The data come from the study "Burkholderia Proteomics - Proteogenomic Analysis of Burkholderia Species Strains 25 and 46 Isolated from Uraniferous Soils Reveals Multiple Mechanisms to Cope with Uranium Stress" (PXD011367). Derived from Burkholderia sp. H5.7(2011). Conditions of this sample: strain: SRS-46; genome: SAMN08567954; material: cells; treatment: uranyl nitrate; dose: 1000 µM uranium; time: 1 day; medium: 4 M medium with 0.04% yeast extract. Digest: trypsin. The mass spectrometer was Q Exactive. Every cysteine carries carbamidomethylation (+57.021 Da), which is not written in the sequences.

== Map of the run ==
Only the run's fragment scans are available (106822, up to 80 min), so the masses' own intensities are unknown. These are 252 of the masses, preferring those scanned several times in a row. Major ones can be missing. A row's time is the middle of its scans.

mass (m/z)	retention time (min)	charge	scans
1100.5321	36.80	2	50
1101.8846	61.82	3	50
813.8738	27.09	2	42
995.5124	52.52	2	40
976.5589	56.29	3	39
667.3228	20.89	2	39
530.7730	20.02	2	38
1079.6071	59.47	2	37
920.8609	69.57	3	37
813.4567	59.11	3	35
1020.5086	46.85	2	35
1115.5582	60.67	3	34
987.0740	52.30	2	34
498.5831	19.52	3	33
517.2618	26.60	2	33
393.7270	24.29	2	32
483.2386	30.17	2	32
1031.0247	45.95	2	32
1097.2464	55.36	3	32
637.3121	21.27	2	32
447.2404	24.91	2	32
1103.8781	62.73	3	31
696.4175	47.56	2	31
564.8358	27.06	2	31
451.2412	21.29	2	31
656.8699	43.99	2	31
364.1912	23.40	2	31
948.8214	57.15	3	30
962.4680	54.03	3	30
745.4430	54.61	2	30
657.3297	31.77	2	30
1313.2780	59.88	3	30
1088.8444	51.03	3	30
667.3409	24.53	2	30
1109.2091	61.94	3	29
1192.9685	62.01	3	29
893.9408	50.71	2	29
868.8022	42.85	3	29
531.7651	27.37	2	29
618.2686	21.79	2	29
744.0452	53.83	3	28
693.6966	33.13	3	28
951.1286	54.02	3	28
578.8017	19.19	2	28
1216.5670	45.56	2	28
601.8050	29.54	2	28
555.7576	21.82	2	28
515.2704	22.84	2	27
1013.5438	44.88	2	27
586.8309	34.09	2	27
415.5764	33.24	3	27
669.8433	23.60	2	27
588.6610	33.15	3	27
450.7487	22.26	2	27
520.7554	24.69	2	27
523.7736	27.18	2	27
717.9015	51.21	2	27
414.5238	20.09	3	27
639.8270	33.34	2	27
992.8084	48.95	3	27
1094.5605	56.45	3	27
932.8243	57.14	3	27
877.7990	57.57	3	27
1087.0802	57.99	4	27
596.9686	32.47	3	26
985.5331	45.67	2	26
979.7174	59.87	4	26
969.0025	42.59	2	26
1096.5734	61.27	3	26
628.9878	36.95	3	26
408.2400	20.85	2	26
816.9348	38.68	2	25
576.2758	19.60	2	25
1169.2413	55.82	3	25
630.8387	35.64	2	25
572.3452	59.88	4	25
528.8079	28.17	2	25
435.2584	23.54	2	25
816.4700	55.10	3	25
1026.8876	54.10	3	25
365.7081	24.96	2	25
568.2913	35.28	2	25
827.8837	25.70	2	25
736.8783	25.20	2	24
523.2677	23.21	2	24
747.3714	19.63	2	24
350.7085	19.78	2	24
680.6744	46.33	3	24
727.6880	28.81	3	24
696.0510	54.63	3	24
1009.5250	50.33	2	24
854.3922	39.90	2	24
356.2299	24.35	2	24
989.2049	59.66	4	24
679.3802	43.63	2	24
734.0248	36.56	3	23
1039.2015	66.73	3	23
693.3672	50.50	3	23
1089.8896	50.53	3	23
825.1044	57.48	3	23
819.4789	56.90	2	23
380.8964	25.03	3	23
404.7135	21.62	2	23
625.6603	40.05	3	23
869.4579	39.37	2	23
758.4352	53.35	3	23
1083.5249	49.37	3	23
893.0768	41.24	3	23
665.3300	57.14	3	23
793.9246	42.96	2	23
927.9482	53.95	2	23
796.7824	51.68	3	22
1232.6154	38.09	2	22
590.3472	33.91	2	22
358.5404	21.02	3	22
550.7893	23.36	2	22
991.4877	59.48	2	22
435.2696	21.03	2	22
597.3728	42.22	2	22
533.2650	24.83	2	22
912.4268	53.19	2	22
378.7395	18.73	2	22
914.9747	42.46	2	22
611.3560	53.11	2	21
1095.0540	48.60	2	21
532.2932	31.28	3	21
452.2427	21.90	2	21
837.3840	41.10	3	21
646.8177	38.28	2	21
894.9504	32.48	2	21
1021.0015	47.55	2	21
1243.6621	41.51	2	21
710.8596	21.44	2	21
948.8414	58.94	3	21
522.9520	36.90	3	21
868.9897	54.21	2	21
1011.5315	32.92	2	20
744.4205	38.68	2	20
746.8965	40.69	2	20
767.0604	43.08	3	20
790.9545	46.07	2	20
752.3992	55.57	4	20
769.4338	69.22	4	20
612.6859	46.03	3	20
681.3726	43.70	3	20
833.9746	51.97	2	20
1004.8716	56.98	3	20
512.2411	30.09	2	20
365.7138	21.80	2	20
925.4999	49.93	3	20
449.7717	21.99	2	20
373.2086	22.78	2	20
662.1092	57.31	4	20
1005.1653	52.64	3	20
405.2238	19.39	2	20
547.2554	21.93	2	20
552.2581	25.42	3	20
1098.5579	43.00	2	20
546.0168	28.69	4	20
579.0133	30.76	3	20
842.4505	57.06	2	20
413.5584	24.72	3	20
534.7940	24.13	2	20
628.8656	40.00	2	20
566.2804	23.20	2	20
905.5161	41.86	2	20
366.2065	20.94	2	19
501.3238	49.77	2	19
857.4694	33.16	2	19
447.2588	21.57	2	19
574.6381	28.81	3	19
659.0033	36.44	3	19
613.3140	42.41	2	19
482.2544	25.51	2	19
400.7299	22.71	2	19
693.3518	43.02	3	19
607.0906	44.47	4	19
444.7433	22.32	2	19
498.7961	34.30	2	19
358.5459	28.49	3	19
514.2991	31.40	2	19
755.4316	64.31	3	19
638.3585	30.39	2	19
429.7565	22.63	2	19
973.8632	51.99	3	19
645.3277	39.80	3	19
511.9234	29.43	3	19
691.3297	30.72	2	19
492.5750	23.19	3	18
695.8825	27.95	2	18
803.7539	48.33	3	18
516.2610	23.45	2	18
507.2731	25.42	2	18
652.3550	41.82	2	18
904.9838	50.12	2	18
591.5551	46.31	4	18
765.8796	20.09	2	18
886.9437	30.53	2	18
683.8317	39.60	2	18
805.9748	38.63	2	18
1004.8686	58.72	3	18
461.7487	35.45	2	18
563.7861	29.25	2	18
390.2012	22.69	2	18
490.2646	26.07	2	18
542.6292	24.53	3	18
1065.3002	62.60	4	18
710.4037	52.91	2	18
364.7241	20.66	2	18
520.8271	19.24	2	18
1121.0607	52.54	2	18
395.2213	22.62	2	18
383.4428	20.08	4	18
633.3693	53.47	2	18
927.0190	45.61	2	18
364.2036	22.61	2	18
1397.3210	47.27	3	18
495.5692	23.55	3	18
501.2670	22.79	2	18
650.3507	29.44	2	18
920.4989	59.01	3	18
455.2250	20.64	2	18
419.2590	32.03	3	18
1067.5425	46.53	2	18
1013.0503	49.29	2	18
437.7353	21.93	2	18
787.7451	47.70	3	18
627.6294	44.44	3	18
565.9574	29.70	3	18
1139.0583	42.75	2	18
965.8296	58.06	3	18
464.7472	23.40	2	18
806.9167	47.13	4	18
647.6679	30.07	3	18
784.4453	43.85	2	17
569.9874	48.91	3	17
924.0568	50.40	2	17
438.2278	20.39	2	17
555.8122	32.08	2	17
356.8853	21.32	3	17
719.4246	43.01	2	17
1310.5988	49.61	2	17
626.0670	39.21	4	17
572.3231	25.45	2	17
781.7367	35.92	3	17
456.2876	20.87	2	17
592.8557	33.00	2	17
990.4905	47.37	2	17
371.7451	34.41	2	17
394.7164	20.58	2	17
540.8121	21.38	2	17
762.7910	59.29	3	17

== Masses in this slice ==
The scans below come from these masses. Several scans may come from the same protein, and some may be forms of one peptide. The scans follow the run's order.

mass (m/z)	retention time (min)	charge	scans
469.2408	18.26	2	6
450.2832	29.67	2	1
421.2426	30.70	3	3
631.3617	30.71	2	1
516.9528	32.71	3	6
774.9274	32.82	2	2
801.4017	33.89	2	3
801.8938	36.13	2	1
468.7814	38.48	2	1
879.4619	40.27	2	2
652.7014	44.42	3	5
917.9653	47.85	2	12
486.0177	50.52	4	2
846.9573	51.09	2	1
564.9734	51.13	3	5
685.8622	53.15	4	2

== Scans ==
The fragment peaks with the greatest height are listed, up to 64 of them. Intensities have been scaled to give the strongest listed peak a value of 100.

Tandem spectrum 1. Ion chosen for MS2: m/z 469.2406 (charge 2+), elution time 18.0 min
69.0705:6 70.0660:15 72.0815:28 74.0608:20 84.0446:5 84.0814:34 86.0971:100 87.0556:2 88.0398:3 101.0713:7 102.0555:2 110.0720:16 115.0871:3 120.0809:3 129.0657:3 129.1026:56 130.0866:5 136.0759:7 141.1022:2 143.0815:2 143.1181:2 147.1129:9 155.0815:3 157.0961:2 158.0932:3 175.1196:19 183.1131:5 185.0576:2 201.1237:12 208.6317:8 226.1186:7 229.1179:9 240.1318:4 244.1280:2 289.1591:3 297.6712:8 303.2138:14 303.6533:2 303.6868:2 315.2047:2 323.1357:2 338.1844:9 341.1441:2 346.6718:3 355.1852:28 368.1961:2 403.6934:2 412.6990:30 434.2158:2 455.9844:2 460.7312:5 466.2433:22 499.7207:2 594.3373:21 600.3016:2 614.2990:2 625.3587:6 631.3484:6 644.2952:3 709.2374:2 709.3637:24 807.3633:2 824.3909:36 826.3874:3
Putative peptide: IDDKQYR, confident
Source protein: Protein-L-isoaspartate O-methyltransferase (WI38_06490, A0A117XNQ5, Burkholderia ubonensis)
Identified fragments: Imm-Q-NH3 (84.04), Imm-K-NH3 (84.08), Imm-L/I (86.10), Imm-D (88.04), Imm-Q (101.07), Imm-Y (136.08), y_1-NH3 (158.09), y_1 (175.12), a_2 (201.12), b_2 (229.12), internal DK (244.13), y_4-NH3²⁺ (289.16), y_4²⁺ (297.67), y_2 (338.18), y_5-NH3²⁺ (346.67), y_5²⁺ (355.19), y_6-H2O²⁺ (403.69), y_6²⁺ (412.70), parent-NH3²⁺ (460.73), y_3 (466.24), y_4 (594.34), b_5 (600.30), y_5 (709.36), y_6-NH3 (807.36), y_6 (824.39)

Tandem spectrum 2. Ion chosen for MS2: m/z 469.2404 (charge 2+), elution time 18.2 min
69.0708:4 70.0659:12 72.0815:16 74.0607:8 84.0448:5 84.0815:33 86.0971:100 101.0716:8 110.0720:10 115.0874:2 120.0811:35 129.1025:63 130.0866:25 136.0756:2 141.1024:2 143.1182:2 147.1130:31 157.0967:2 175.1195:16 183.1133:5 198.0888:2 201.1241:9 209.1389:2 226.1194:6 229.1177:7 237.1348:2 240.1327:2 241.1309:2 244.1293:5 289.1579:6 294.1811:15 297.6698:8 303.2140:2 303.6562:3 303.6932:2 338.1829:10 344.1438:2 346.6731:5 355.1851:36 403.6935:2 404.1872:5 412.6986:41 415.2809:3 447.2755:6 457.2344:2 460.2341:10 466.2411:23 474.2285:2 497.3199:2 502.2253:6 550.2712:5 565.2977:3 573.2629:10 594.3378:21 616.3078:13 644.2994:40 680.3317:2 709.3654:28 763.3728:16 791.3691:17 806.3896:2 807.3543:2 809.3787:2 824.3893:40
The same precursor as scan 1 and at about the same time. Shared peaks include scan 1's y_2, y_3, y_4, y_4²⁺, y_5, y_5²⁺, y_6 and y_6²⁺.
Putative peptide: IDDKQYR, confident
Source protein: Protein-L-isoaspartate O-methyltransferase (WI38_06490, A0A117XNQ5, Burkholderia ubonensis)
Identified fragments: Imm-Q-NH3 (84.04), Imm-K-NH3 (84.08), Imm-L/I (86.10), Imm-Q (101.07), Imm-Y (136.08), y_1 (175.12), a_2 (201.12), b_2 (229.12), internal DK (244.13), y_4-NH3²⁺ (289.16), y_4²⁺ (297.67), y_2 (338.18), b_3 (344.14), y_5-NH3²⁺ (346.67), y_5²⁺ (355.19), y_6-H2O²⁺ (403.69), y_6-NH3²⁺ (404.19), y_6²⁺ (412.70), parent-H2O²⁺ (460.23), y_3 (466.24), y_4 (594.34), y_5 (709.37), b_6 (763.37), y_6-H2O (806.39), y_6-NH3 (807.35), y_6 (824.39)

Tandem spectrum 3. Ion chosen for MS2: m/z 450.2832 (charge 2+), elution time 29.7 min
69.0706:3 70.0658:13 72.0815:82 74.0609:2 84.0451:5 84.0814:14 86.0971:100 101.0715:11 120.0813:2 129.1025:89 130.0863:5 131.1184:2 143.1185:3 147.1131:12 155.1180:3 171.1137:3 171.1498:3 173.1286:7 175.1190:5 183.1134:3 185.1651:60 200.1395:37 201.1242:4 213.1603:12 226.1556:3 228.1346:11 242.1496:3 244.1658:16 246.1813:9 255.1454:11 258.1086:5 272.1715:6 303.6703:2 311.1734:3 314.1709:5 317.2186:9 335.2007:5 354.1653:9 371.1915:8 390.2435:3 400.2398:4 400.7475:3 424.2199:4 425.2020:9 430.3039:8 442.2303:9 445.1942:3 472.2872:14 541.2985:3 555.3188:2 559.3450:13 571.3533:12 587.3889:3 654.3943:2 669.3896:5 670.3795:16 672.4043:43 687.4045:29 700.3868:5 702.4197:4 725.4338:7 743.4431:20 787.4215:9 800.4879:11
Putative peptide: VLQELAVK, confident
Source protein: Protein-L-isoaspartate O-methyltransferase (WI38_06490, A0A117XNQ5, Burkholderia ubonensis)
Identified fragments: Imm-V (72.08), Imm-E-H2O (84.05), Imm-K-NH3 (84.08), Imm-L/I (86.10), Imm-Q (101.07), y_1-H2O (129.10), y_1-NH3 (130.09), internal AV-CO (143.12), y_1 (147.11), internal AV (171.11), a_2 (185.17), b_2 (213.16), internal LQ (242.15), y_2 (246.18), internal QE (258.11), internal ELA (314.17), y_3 (317.22), y_6-H2O²⁺ (335.20), internal LQE (371.19), y_7²⁺ (400.75), y_4 (430.30), internal QELA (442.23), y_5 (559.35), y_6-H2O (669.39), y_6-NH3 (670.38), y_6 (687.40), y_7 (800.49)

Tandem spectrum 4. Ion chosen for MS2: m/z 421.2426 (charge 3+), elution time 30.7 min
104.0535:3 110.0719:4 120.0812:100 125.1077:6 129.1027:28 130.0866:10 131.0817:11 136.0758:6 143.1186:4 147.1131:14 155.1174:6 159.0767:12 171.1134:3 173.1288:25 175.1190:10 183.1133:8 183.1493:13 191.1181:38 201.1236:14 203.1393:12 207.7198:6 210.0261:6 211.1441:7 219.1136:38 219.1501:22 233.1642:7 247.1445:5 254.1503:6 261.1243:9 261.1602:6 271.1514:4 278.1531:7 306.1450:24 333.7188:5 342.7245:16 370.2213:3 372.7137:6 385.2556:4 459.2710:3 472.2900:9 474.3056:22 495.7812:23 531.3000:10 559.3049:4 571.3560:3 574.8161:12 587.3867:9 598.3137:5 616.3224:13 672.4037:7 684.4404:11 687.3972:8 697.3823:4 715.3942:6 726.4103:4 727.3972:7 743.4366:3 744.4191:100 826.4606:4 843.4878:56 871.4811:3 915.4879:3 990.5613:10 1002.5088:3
Putative peptide: LSAFVGGRPVMK, confident
Source protein: Protein-L-isoaspartate O-methyltransferase (WI38_06490, A0A117XNQ5, Burkholderia ubonensis)
Identified fragments: Imm-M (104.05), Imm-F (120.08), y_1-H2O (129.10), y_1-NH3 (130.09), internal SA-CO (131.08), y_1 (147.11), internal SA (159.08), a_2 (173.13), b_2-H2O (183.11), internal AF-CO (191.12), b_2 (201.12), internal AF (219.11), internal FV-CO (219.15), internal FV (247.14), b_3-H2O (254.15), y_2-NH3 (261.12), internal GGR (271.15), y_2 (278.15), internal SAF (306.15), internal VGGR (370.22), y_7²⁺ (372.71), y_9²⁺ (495.78), y_10²⁺ (531.30), y_11²⁺ (574.82), y_6 (687.40), y_7-NH3 (727.40), y_7 (744.42), y_8-NH3 (826.46), y_8 (843.49), y_9 (990.56)
Further peaks fit a co-eluting peptide: VATVSLPR [z=2] - b_2 (171.11), y_1 (175.12), y_3 (385.26), y_4 (472.29), y_5 (571.36), y_6 (672.40), y_7 (743.44)

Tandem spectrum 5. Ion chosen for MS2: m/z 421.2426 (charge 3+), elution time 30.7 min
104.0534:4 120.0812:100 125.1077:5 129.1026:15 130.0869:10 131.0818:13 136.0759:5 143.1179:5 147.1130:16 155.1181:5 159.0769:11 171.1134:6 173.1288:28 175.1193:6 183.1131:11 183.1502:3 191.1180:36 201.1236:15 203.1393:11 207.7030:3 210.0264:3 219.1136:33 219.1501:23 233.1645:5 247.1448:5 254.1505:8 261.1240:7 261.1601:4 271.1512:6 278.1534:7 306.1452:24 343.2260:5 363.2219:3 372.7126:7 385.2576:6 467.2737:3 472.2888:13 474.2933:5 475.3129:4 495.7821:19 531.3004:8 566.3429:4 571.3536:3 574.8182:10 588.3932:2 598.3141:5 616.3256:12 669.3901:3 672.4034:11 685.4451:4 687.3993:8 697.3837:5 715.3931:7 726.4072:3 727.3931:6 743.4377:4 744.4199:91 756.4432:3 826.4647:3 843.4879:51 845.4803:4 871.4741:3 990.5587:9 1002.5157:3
The same precursor as scan 4 and at about the same time. The peaks in common include that scan's y_6, y_7, y_7²⁺, y_8, y_9, y_9²⁺, y_10²⁺ and y_11²⁺.
Putative peptide: LSAFVGGRPVMK, confident
Source protein: Protein-L-isoaspartate O-methyltransferase (WI38_06490, A0A117XNQ5, Burkholderia ubonensis)
Identified fragments: Imm-M (104.05), Imm-F (120.08), y_1-H2O (129.10), y_1-NH3 (130.09), internal SA-CO (131.08), y_1 (147.11), internal SA (159.08), a_2 (173.13), b_2-H2O (183.11), internal AF-CO (191.12), b_2 (201.12), internal AF (219.11), internal FV-CO (219.15), internal FV (247.14), b_3-H2O (254.15), y_2-NH3 (261.12), internal GGR (271.15), y_2 (278.15), internal SAF (306.15), y_7²⁺ (372.71), y_9²⁺ (495.78), y_10²⁺ (531.30), y_11²⁺ (574.82), y_6 (687.40), y_7-NH3 (727.39), y_7 (744.42), y_8-NH3 (826.46), y_8 (843.49), y_9 (990.56)
Further peaks fit a co-eluting peptide: VATVSLPR [z=2] - b_2 (171.11), y_1 (175.12), y_3 (385.26), y_4 (472.29), y_5 (571.35), y_6 (672.40), y_7 (743.44)

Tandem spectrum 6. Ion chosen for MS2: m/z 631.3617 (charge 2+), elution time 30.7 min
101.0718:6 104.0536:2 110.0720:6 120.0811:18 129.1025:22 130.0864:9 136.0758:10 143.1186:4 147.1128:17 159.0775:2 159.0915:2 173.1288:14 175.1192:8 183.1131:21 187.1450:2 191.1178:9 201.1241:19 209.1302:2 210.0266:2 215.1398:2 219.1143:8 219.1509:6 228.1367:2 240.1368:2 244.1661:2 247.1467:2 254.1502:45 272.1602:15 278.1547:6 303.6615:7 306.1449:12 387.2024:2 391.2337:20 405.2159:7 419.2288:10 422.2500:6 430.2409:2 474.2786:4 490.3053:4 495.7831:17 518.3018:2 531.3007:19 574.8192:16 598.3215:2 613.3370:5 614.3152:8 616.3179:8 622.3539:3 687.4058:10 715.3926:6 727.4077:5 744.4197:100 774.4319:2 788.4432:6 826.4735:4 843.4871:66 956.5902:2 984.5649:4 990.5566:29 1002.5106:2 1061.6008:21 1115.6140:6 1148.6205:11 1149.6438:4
The same neutral mass as scan 4, at another charge and at about the same time. Recurring here: that scan's y_2, y_6, y_7, y_8, y_9, y_9²⁺, y_10²⁺ and y_11²⁺.
Putative peptide: LSAFVGGRPVMK, confident
Source protein: Protein-L-isoaspartate O-methyltransferase (WI38_06490, A0A117XNQ5, Burkholderia ubonensis)
Identified fragments: Imm-M (104.05), Imm-F (120.08), y_1-H2O (129.10), y_1-NH3 (130.09), y_1 (147.11), internal SA (159.08), a_2 (173.13), b_2-H2O (183.11), internal AF-CO (191.12), b_2 (201.12), internal AF (219.11), internal FV-CO (219.15), a_3 (244.17), internal FV (247.15), b_3-H2O (254.15), b_3 (272.16), y_2 (278.15), internal SAF (306.14), a_4 (391.23), internal SAFV (405.22), b_4 (419.23), y_8²⁺ (422.25), y_4 (474.28), a_5 (490.31), y_9²⁺ (495.78), b_5 (518.30), y_10²⁺ (531.30), y_11²⁺ (574.82), parent-H2O²⁺ (622.35), y_6 (687.41), y_7 (744.42), b_8 (788.44), y_8-NH3 (826.47), y_8 (843.49), b_10 (984.56), y_9 (990.56), y_10 (1061.60), b_11 (1115.61), y_11 (1148.62)

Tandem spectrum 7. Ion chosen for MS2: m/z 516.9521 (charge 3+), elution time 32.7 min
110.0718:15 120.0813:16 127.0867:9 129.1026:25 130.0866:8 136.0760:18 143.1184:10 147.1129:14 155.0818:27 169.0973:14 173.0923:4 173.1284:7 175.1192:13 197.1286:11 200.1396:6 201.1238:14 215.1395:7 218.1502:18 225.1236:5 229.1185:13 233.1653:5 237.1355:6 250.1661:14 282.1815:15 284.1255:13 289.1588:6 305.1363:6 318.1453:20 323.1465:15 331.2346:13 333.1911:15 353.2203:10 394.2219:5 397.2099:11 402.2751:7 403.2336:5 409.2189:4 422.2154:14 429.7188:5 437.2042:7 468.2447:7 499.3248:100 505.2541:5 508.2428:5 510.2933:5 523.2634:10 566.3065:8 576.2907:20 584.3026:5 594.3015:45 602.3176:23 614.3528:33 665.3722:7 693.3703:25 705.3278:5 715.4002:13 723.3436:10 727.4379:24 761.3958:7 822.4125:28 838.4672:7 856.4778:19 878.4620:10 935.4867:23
Putative peptide: AQHVTAVDIDPAIAK, fairly confident
Source protein: Protein-L-isoaspartate O-methyltransferase (WI38_06490, A0A117XNQ5, Burkholderia ubonensis)
Identified fragments: Imm-H (110.07), y_1-H2O (129.10), y_1-NH3 (130.09), y_1 (147.11), y_2-H2O (200.14), y_2-NH3 (201.12), y_2 (218.15), y_5²⁺ (250.17), internal PAI (282.18), internal DPA (284.13), y_3 (331.23), internal PAIA (353.22), internal IDPA (397.21), y_4 (402.28), internal HVTA (409.22), y_5 (499.32), y_6 (614.35), y_7 (727.44), b_8 (822.41)

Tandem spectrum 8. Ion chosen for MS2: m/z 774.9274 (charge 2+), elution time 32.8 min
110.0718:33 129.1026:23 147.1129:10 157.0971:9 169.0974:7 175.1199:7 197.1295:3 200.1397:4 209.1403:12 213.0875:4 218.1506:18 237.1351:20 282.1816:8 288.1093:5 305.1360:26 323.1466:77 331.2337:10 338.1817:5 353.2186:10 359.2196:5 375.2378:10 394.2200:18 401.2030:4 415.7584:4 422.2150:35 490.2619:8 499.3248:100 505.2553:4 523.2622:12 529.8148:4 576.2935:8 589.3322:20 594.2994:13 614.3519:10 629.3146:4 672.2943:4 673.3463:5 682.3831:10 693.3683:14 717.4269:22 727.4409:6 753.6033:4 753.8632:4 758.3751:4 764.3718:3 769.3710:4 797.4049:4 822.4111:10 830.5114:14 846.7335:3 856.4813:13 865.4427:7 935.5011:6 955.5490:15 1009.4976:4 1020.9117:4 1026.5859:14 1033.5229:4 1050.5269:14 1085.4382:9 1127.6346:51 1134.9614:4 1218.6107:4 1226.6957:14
Same neutral mass as scan 7, in a different charge state and at about the same time. Recurring here: that scan's b_8, y_1, y_2, y_3, y_5, y_6 and y_7.
Putative peptide: AQHVTAVDIDPAIAK, fairly confident
Source protein: Protein-L-isoaspartate O-methyltransferase (WI38_06490, A0A117XNQ5, Burkholderia ubonensis)
Identified fragments: Imm-H (110.07), y_1-H2O (129.10), y_1 (147.11), y_2-H2O (200.14), y_2 (218.15), internal PAI (282.18), y_3 (331.23), internal HVT (338.18), internal PAIA (353.22), y_5 (499.32), y_6 (614.35), y_7 (727.44), b_8 (822.41), b_9 (935.50), b_10 (1050.53), b_12 (1218.61)
Further peaks fit a co-eluting peptide: SPDGSVEHTGDNRTGAGDGDDEVIKVDLSR [z=4] - y_1 (175.12), y_3 (375.24), y_4 (490.26), y_5 (589.33), y_6 (717.43), y_7 (830.51)

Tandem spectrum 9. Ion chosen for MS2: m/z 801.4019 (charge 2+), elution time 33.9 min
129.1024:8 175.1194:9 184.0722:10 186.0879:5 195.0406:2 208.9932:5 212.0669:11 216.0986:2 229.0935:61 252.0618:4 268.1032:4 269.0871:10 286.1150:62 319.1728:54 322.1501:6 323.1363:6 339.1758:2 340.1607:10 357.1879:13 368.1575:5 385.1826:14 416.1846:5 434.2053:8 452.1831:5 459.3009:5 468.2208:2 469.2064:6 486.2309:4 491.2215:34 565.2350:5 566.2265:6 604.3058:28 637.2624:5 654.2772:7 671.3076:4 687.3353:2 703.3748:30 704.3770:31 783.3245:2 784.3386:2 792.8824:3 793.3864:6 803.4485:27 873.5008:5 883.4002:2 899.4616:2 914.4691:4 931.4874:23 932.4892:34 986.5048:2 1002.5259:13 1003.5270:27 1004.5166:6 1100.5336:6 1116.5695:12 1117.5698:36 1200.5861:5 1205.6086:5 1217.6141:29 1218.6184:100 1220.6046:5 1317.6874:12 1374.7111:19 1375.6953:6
Putative peptide: NNGVTNAEVVLGDGSR, confident
Source protein: Protein-L-isoaspartate O-methyltransferase (WI38_06490, A0A117XNQ5, Burkholderia ubonensis)
Identified fragments: y_1 (175.12), internal NA (186.09), b_2-NH3 (212.07), internal TN (216.10), b_2 (229.09), b_3-H2O (268.10), b_3-NH3 (269.09), b_3 (286.12), y_3 (319.17), a_4 (357.19), b_4-NH3 (368.16), b_4 (385.18), b_5-H2O (468.22), b_5-NH3 (469.21), b_5 (486.23), y_5 (491.22), y_6 (604.31), b_7 (671.31), y_7 (703.37), b_8-NH3 (783.32), parent-NH3²⁺ (792.88), y_9 (931.49), y_10 (1002.53), y_11 (1116.57), y_12-NH3 (1200.59), y_12 (1217.61)

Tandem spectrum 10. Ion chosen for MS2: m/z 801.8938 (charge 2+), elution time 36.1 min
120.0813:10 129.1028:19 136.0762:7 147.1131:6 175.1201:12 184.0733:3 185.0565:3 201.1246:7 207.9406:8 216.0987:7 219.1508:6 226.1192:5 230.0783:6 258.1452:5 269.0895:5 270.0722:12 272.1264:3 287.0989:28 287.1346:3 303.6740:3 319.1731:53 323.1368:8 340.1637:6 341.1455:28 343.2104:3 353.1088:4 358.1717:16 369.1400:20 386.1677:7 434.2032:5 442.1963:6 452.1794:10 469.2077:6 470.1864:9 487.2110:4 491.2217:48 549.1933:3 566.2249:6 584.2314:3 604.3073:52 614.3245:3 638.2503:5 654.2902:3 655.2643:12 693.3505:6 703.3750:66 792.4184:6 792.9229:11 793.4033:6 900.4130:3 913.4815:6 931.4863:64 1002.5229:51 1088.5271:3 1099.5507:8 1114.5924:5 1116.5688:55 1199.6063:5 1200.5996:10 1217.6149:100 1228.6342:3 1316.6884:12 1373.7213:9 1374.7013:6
Putative peptide: NDGVTNAEVVLGDGSR, confident
Source protein: Protein-L-isoaspartate O-methyltransferase (WI38_06490, A0A117XNQ5, Burkholderia ubonensis) (or a close relative)
Identified fragments: y_1 (175.12), internal VT (201.12), internal TN (216.10), b_2 (230.08), internal GVT (258.15), b_3-H2O (269.09), b_3-NH3 (270.07), internal DGV (272.13), b_3 (287.10), internal TNA (287.13), y_3 (319.17), a_4 (358.17), b_4-NH3 (369.14), b_4 (386.17), y_4 (434.20), b_5-H2O (469.21), b_5-NH3 (470.19), b_5 (487.21), y_5 (491.22), b_6-NH3 (584.23), y_6 (604.31), b_7-H2O (654.29), b_7-NH3 (655.26), y_7 (703.38), b_9 (900.41), y_9-H2O (913.48), y_9 (931.49), y_10 (1002.52), y_11-NH3 (1099.55), y_11 (1116.57), y_12-H2O (1199.61), y_12-NH3 (1200.60), y_12 (1217.61), y_13 (1316.69)

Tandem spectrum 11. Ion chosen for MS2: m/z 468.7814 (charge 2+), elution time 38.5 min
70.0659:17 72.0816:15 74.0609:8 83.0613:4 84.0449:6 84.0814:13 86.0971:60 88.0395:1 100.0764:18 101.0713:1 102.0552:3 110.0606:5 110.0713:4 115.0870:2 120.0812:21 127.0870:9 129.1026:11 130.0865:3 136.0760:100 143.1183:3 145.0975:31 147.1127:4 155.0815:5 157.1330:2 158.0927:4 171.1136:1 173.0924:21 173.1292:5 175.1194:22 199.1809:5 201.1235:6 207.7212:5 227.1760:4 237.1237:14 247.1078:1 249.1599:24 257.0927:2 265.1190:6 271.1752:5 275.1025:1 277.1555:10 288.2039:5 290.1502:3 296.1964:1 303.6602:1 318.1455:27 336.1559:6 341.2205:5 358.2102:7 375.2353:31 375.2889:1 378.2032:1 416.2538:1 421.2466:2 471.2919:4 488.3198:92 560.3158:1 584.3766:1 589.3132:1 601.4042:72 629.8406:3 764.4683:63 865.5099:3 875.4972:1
Putative peptide: ATYLLSLR, confident
Source protein: Co-chaperone protein HscB homolog (hscB, A0ABD4EBF7, Burkholderia ubonensis)
Identified fragments: Imm-T (74.06), Imm-L/I (86.10), Imm-Y (136.08), a_2 (145.10), b_2-H2O (155.08), y_1-NH3 (158.09), b_2 (173.09), internal LS-CO (173.13), y_1 (175.12), internal LL-CO (199.18), internal LS (201.12), internal LL (227.18), internal TY-CO (237.12), internal TY-H2O (247.11), internal YL-CO (249.16), internal TY (265.12), y_2-NH3 (271.18), internal YL (277.16), y_2 (288.20), b_3-H2O (318.15), b_3 (336.16), y_3-NH3 (358.21), y_3 (375.24), internal TYL (378.20), y_4-NH3 (471.29), y_4 (488.32), y_5-NH3 (584.38), y_5 (601.40), y_6 (764.47), y_7 (865.51)

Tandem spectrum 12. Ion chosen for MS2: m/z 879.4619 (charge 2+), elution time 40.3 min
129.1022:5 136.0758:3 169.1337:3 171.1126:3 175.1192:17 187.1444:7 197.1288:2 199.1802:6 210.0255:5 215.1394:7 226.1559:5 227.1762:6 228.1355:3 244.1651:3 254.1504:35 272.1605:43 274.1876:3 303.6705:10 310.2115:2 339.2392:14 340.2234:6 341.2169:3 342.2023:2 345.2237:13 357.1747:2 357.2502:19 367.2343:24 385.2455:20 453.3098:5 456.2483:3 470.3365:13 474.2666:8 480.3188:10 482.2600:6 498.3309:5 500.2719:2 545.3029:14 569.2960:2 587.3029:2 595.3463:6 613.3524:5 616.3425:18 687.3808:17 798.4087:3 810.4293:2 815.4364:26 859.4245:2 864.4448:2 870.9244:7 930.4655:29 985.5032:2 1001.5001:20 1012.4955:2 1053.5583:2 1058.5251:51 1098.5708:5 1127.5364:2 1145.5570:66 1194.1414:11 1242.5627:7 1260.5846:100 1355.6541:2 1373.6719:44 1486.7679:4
Putative peptide: LGTLLDSGADQAAAEAVR, confident
Source protein: a variant or close relative of Co-chaperone protein HscB homolog (hscB, A0ABD4EBF7, Burkholderia ubonensis)
Identified fragments: b_2 (171.11), y_1 (175.12), internal TL-CO (187.14), internal TL-H2O (197.13), internal LL-CO (199.18), internal TL (215.14), internal LL (227.18), a_3 (244.17), b_3-H2O (254.15), b_3 (272.16), y_2 (274.19), internal LLD (342.20), y_3 (345.22), a_4 (357.25), b_4-H2O (367.23), b_4 (385.25), a_5 (470.34), y_4 (474.27), b_5-H2O (480.32), b_5 (498.33), y_5 (545.30), b_6-H2O (595.35), b_6 (613.35), y_6 (616.34), y_7 (687.38), y_8-NH3 (798.41), b_9-H2O (810.43), y_8 (815.44), y_9 (930.47), y_10 (1001.50), y_11 (1058.53), y_12-H2O (1127.54), y_12 (1145.56), y_13-H2O (1242.56), y_13 (1260.58), y_14-H2O (1355.65), y_14 (1373.67), y_15 (1486.77)

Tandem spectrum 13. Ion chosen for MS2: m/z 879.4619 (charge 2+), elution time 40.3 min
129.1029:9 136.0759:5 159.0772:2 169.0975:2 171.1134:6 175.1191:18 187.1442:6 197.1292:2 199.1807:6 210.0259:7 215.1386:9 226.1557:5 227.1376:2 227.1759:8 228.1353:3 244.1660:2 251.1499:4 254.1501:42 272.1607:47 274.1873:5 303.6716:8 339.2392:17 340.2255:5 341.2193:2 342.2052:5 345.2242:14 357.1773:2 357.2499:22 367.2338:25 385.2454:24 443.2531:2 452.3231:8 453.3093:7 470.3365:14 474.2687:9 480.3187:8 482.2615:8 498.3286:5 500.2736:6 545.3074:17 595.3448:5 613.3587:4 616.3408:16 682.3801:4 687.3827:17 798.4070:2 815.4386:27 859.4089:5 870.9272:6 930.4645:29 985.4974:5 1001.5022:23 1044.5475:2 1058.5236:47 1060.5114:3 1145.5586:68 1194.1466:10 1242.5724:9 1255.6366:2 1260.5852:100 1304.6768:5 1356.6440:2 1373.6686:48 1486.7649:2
Same precursor as scan 12 and at about the same time. Recurring here: scan 12's y_8, y_9, y_10, y_11, y_12, y_13, y_14 and y_15.
Putative peptide: LGTLLDSGADQAAAEAVR, confident
Source protein: a variant or close relative of Co-chaperone protein HscB homolog (hscB, A0ABD4EBF7, Burkholderia ubonensis)
Identified fragments: internal GT (159.08), b_2 (171.11), y_1 (175.12), internal TL-CO (187.14), internal TL-H2O (197.13), internal LL-CO (199.18), internal TL (215.14), internal LL (227.18), a_3 (244.17), b_3-H2O (254.15), b_3 (272.16), y_2 (274.19), internal LLD (342.21), y_3 (345.22), a_4 (357.25), b_4-H2O (367.23), b_4 (385.25), internal TLLD (443.25), a_5 (470.34), y_4 (474.27), b_5-H2O (480.32), b_5 (498.33), y_5 (545.31), b_6-H2O (595.34), b_6 (613.36), y_6 (616.34), b_7-H2O (682.38), y_7 (687.38), y_8-NH3 (798.41), y_8 (815.44), y_9 (930.46), y_10 (1001.50), y_11 (1058.52), y_12 (1145.56), y_13-H2O (1242.57), y_13 (1260.59), y_14-NH3 (1356.64), y_14 (1373.67), y_15 (1486.76)

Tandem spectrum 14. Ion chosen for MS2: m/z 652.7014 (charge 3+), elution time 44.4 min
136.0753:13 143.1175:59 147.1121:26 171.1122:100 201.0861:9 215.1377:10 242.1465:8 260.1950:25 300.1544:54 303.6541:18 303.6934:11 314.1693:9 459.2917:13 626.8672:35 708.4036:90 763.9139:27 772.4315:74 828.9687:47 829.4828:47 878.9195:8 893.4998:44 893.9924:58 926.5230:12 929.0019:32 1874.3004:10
Putative peptide: GIELEGGRVGGVVTESGVIK, fairly confident
Source protein: D-amino-acid oxidase (WJ68_24720, A0ABD4DYJ3, Burkholderia ubonensis)
Identified fragments: a_2 (143.12), y_1 (147.11), b_2 (171.11), y_2 (260.20), b_3 (300.15), y_16-NH3²⁺ (763.91), y_16²⁺ (772.43), y_17²⁺ (828.97), y_18²⁺ (893.50)

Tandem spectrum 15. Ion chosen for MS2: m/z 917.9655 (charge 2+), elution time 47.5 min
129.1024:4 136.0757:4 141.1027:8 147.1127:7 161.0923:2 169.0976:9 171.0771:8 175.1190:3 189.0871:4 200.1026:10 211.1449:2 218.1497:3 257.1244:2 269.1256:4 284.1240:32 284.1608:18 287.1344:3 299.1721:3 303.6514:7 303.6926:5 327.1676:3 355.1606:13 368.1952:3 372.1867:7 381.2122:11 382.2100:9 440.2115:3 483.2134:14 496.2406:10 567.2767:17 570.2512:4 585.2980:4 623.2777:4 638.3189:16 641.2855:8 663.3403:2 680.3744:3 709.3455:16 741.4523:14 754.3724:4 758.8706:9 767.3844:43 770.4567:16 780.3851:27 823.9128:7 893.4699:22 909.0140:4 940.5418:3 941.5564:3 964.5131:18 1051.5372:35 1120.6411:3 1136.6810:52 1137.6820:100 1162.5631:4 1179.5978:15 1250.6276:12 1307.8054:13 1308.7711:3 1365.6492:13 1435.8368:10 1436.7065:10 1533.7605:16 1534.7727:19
Putative peptide: unknown

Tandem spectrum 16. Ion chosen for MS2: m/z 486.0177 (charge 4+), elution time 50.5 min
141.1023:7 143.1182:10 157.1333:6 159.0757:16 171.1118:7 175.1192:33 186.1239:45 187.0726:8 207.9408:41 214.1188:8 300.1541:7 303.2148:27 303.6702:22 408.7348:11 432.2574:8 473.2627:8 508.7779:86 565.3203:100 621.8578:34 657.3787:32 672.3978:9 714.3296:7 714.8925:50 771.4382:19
Putative peptide: NVDALDALLAELRDEKR, confident
Source protein: Co-chaperone protein HscB homolog (hscB, A0ABD4EBF7, Burkholderia ubonensis)
Identified fragments: internal DA-CO (159.08), y_1 (175.12), a_2 (186.12), internal DA (187.07), b_2 (214.12), internal DAL (300.15), y_2 (303.21), y_6²⁺ (408.73), y_3 (432.26), y_7²⁺ (473.26), y_8²⁺ (508.78), y_9²⁺ (565.32), y_10²⁺ (621.86), y_11²⁺ (657.38), y_12²⁺ (714.89), y_13²⁺ (771.44)

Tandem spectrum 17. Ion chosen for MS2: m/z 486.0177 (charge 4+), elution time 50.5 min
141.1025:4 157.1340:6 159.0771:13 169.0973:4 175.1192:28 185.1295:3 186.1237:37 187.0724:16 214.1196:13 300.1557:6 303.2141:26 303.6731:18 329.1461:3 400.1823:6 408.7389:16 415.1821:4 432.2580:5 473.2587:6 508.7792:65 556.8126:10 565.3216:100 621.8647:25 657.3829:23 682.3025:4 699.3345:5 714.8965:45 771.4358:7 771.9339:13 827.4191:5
Same precursor as scan 16 and at about the same time. Recurring here: scan 16's y_6²⁺, y_7²⁺, y_8²⁺, y_9²⁺, y_10²⁺, y_11²⁺, y_12²⁺ and y_13²⁺.
Putative peptide: NVDALDALLAELRDEKR, confident
Source protein: Co-chaperone protein HscB homolog (hscB, A0ABD4EBF7, Burkholderia ubonensis)
Identified fragments: internal AL-CO (157.13), internal DA-CO (159.08), y_1 (175.12), internal AL (185.13), a_2 (186.12), internal DA (187.07), b_2 (214.12), internal DAL (300.16), y_2 (303.21), b_3 (329.15), b_4 (400.18), y_6²⁺ (408.74), internal DALD (415.18), y_3 (432.26), y_7²⁺ (473.26), y_8²⁺ (508.78), y_9-NH3²⁺ (556.81), y_9²⁺ (565.32), y_10²⁺ (621.86), y_11²⁺ (657.38), b_7-NH3 (682.30), b_7 (699.33), y_12²⁺ (714.90), y_13²⁺ (771.44)

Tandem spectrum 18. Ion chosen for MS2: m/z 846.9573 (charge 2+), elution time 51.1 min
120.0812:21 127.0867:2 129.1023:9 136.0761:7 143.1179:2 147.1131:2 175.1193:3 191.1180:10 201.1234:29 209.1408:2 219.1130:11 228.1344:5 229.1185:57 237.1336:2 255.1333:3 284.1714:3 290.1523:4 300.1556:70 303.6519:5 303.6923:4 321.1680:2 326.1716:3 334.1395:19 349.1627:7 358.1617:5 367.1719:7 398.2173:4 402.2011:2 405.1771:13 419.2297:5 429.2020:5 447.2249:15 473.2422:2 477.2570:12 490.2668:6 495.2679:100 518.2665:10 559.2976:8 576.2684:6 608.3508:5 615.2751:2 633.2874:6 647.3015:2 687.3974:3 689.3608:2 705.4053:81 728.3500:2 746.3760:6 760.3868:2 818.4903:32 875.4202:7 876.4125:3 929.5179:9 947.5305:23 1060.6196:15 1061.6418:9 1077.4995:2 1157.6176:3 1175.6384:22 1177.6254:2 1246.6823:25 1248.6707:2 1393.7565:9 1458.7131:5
Putative peptide: DLAFADLELPLPGGHK, confident
Source protein: Protein-L-isoaspartate O-methyltransferase (WI38_06490, A0A117XNQ5, Burkholderia ubonensis)
Identified fragments: Imm-F (120.08), y_1-H2O (129.10), y_1 (147.11), internal AF-CO (191.12), a_2 (201.12), internal AF (219.11), b_2 (229.12), y_2 (284.17), internal AFA (290.15), b_3 (300.16), internal FAD (334.14), internal PGGH (349.16), internal DLE (358.16), y_4 (398.22), internal AFAD (405.18), a_4 (419.23), internal ADLE (429.20), b_4 (447.22), a_5 (490.27), y_5 (495.27), b_5 (518.27), internal PLPGGH (559.30), y_6 (608.35), b_6-H2O (615.28), b_6 (633.29), y_7 (705.41), b_7 (746.38), y_8 (818.49), b_8 (875.42), y_9-H2O (929.52), y_9 (947.53), y_10 (1060.62), y_11-H2O (1157.62), y_11 (1175.64), y_12 (1246.68), y_13 (1393.76)

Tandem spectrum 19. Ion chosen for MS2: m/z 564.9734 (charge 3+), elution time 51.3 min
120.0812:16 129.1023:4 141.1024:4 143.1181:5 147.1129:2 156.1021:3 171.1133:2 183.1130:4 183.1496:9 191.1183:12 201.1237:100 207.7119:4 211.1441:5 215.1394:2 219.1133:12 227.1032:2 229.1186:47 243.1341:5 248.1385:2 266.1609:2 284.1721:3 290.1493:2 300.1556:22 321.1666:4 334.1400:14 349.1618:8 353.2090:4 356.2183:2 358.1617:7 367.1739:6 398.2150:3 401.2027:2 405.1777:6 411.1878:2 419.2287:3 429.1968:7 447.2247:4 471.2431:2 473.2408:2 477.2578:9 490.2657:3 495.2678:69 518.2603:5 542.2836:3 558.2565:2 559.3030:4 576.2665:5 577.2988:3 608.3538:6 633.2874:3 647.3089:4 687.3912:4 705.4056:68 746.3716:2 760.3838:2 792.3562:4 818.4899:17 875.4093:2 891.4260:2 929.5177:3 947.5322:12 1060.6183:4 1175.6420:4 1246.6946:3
Same neutral mass as scan 18, in a different charge state and at about the same time. Shared peaks include scan 18's y_4, y_5, y_6, y_7, y_8, y_9, y_10 and y_11.
Putative peptide: DLAFADLELPLPGGHK, confident
Source protein: Protein-L-isoaspartate O-methyltransferase (WI38_06490, A0A117XNQ5, Burkholderia ubonensis)
Identified fragments: Imm-F (120.08), y_1-H2O (129.10), y_1 (147.11), internal LP-CO (183.15), internal AF-CO (191.12), a_2 (201.12), internal LP (211.14), internal LE-CO (215.14), internal AF (219.11), b_2 (229.12), internal LE (243.13), y_5²⁺ (248.14), y_2-H2O (266.16), y_2 (284.17), internal AFA (290.15), b_3 (300.16), internal FAD (334.14), internal PGGH (349.16), y_7²⁺ (353.21), internal LEL (356.22), internal DLE (358.16), y_4 (398.22), internal AFAD (405.18), a_4 (419.23), internal ADLE (429.20), b_4 (447.22), internal DLEL (471.24), a_5 (490.27), y_5 (495.27), b_5 (518.26), internal PLPGGH (559.30), y_6 (608.35), b_6 (633.29), y_7 (705.41), b_7 (746.37), y_8 (818.49), b_8 (875.41), y_9-H2O (929.52), y_9 (947.53), y_10 (1060.62), y_11 (1175.64)

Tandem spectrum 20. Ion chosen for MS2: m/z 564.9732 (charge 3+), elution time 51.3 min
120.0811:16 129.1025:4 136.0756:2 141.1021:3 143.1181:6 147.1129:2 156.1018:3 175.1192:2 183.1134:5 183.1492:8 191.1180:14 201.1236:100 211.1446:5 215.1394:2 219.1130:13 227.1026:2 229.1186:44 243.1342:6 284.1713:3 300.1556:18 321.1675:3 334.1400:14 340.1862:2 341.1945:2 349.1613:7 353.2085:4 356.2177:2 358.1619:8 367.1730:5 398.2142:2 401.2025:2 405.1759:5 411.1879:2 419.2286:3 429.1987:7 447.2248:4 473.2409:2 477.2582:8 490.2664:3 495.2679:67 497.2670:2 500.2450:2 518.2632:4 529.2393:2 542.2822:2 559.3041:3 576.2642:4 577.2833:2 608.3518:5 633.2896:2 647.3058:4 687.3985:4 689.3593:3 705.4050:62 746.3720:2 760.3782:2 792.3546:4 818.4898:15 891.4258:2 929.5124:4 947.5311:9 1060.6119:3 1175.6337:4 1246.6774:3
The same precursor as scan 19 and at about the same time. The peaks in common include scan 19's y_5, y_6, y_7, y_7²⁺, y_8, y_9, y_10 and y_11.
Putative peptide: DLAFADLELPLPGGHK, confident
Source protein: Protein-L-isoaspartate O-methyltransferase (WI38_06490, A0A117XNQ5, Burkholderia ubonensis)
Identified fragments: Imm-F (120.08), y_1-H2O (129.10), y_1 (147.11), internal LP-CO (183.15), internal AF-CO (191.12), a_2 (201.12), internal LP (211.14), internal LE-CO (215.14), internal AF (219.11), b_2 (229.12), internal LE (243.13), y_2 (284.17), b_3 (300.16), internal FAD (334.14), internal ELP (340.19), y_3 (341.19), internal PGGH (349.16), y_7²⁺ (353.21), internal LEL (356.22), internal DLE (358.16), y_4 (398.21), internal AFAD (405.18), a_4 (419.23), internal ADLE (429.20), b_4 (447.22), a_5 (490.27), y_5 (495.27), b_5-H2O (500.25), b_5 (518.26), y_6 (608.35), b_6 (633.29), y_7 (705.41), b_7 (746.37), y_8 (818.49), y_9-H2O (929.51), y_9 (947.53), y_10 (1060.61), y_11 (1175.63), y_12 (1246.68)

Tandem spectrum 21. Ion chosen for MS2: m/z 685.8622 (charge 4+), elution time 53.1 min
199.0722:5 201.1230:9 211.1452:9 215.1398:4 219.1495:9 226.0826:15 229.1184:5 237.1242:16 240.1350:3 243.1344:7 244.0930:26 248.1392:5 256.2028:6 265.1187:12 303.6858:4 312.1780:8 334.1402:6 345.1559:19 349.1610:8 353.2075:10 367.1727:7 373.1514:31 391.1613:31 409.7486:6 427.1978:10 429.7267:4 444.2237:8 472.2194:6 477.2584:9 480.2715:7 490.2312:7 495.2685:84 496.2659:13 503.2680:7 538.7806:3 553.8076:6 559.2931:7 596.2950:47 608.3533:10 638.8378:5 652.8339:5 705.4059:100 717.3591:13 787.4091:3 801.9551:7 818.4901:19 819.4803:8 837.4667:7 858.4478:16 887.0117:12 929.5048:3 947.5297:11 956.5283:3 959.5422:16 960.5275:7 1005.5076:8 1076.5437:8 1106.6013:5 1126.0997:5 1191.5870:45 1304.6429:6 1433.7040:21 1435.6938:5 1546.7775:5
Compared with scan 18, the neutral mass is about 1047.52 Da heavier. Shared peaks include scan 18's y_5, y_6, y_7, y_8 and y_9.
Putative peptide: ENFVPAAYRDLAFADLELPLPGGHK, fairly confident
Source protein: Protein-L-isoaspartate O-methyltransferase (WI38_06490, A0A117XNQ5, Burkholderia ubonensis)
Identified fragments: internal DL-CO (201.12), internal LP (211.15), internal LE-CO (215.14), b_2-H2O (226.08), internal DL (229.12), internal PAA (240.14), internal LE (243.13), b_2 (244.09), y_5²⁺ (248.14), internal FAD (334.14), internal PGGH (349.16), y_7²⁺ (353.21), b_3-H2O (373.15), b_3 (391.16), y_8²⁺ (409.75), b_4-H2O (472.22), b_4 (490.23), y_5 (495.27), y_6 (608.35), y_7 (705.41), y_8 (818.49), y_9 (947.53), y_21²⁺ (1126.10)

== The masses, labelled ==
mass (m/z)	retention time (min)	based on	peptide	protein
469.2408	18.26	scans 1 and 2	IDDKQYR	Protein-L-isoaspartate O-methyltransferase (A0A117XNQ5)
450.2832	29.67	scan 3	VLQELAVK	Protein-L-isoaspartate O-methyltransferase (A0A117XNQ5)
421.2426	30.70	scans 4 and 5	LSAFVGGRPVMK	Protein-L-isoaspartate O-methyltransferase (A0A117XNQ5)
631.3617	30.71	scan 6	LSAFVGGRPVMK	Protein-L-isoaspartate O-methyltransferase (A0A117XNQ5)
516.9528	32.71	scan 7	AQHVTAVDIDPAIAK	Protein-L-isoaspartate O-methyltransferase (A0A117XNQ5)
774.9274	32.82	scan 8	AQHVTAVDIDPAIAK	Protein-L-isoaspartate O-methyltransferase (A0A117XNQ5)
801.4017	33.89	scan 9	NNGVTNAEVVLGDGSR	Protein-L-isoaspartate O-methyltransferase (A0A117XNQ5)
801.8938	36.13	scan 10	NDGVTNAEVVLGDGSR	Protein-L-isoaspartate O-methyltransferase (A0A117XNQ5) (or a close relative)
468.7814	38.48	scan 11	ATYLLSLR	hscB
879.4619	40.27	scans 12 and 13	LGTLLDSGADQAAAEAVR	a variant or close relative of hscB
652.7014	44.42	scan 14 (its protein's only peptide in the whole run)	GIELEGGRVGGVVTESGVIK	D-amino-acid oxidase (A0ABD4DYJ3) (rests on one peptide)
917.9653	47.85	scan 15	unknown	-
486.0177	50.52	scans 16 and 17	NVDALDALLAELRDEKR	hscB
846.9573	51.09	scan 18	DLAFADLELPLPGGHK	Protein-L-isoaspartate O-methyltransferase (A0A117XNQ5)
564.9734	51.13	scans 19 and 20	DLAFADLELPLPGGHK	Protein-L-isoaspartate O-methyltransferase (A0A117XNQ5)
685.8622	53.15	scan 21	ENFVPAAYRDLAFADLELPLPGGHK	Protein-L-isoaspartate O-methyltransferase (A0A117XNQ5)

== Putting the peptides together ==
- Scans 1, 2, 3, 4, 5, 6, 7, 8, 9, 10, 18, 19, 20 and 21: 8 peptides of Protein-L-isoaspartate O-methyltransferase (WI38_06490, A0A117XNQ5, Burkholderia ubonensis). These scans cover residues 35-59, 69-76, 99-113, 121-136, 170-181 and 188-194 of its 217 residues. 1 of the peptides could also come from a close relative.
- Scans 11, 12, 13, 16 and 17: 3 peptides of Co-chaperone protein HscB homolog (hscB, A0ABD4EBF7, Burkholderia ubonensis) or of its close relatives.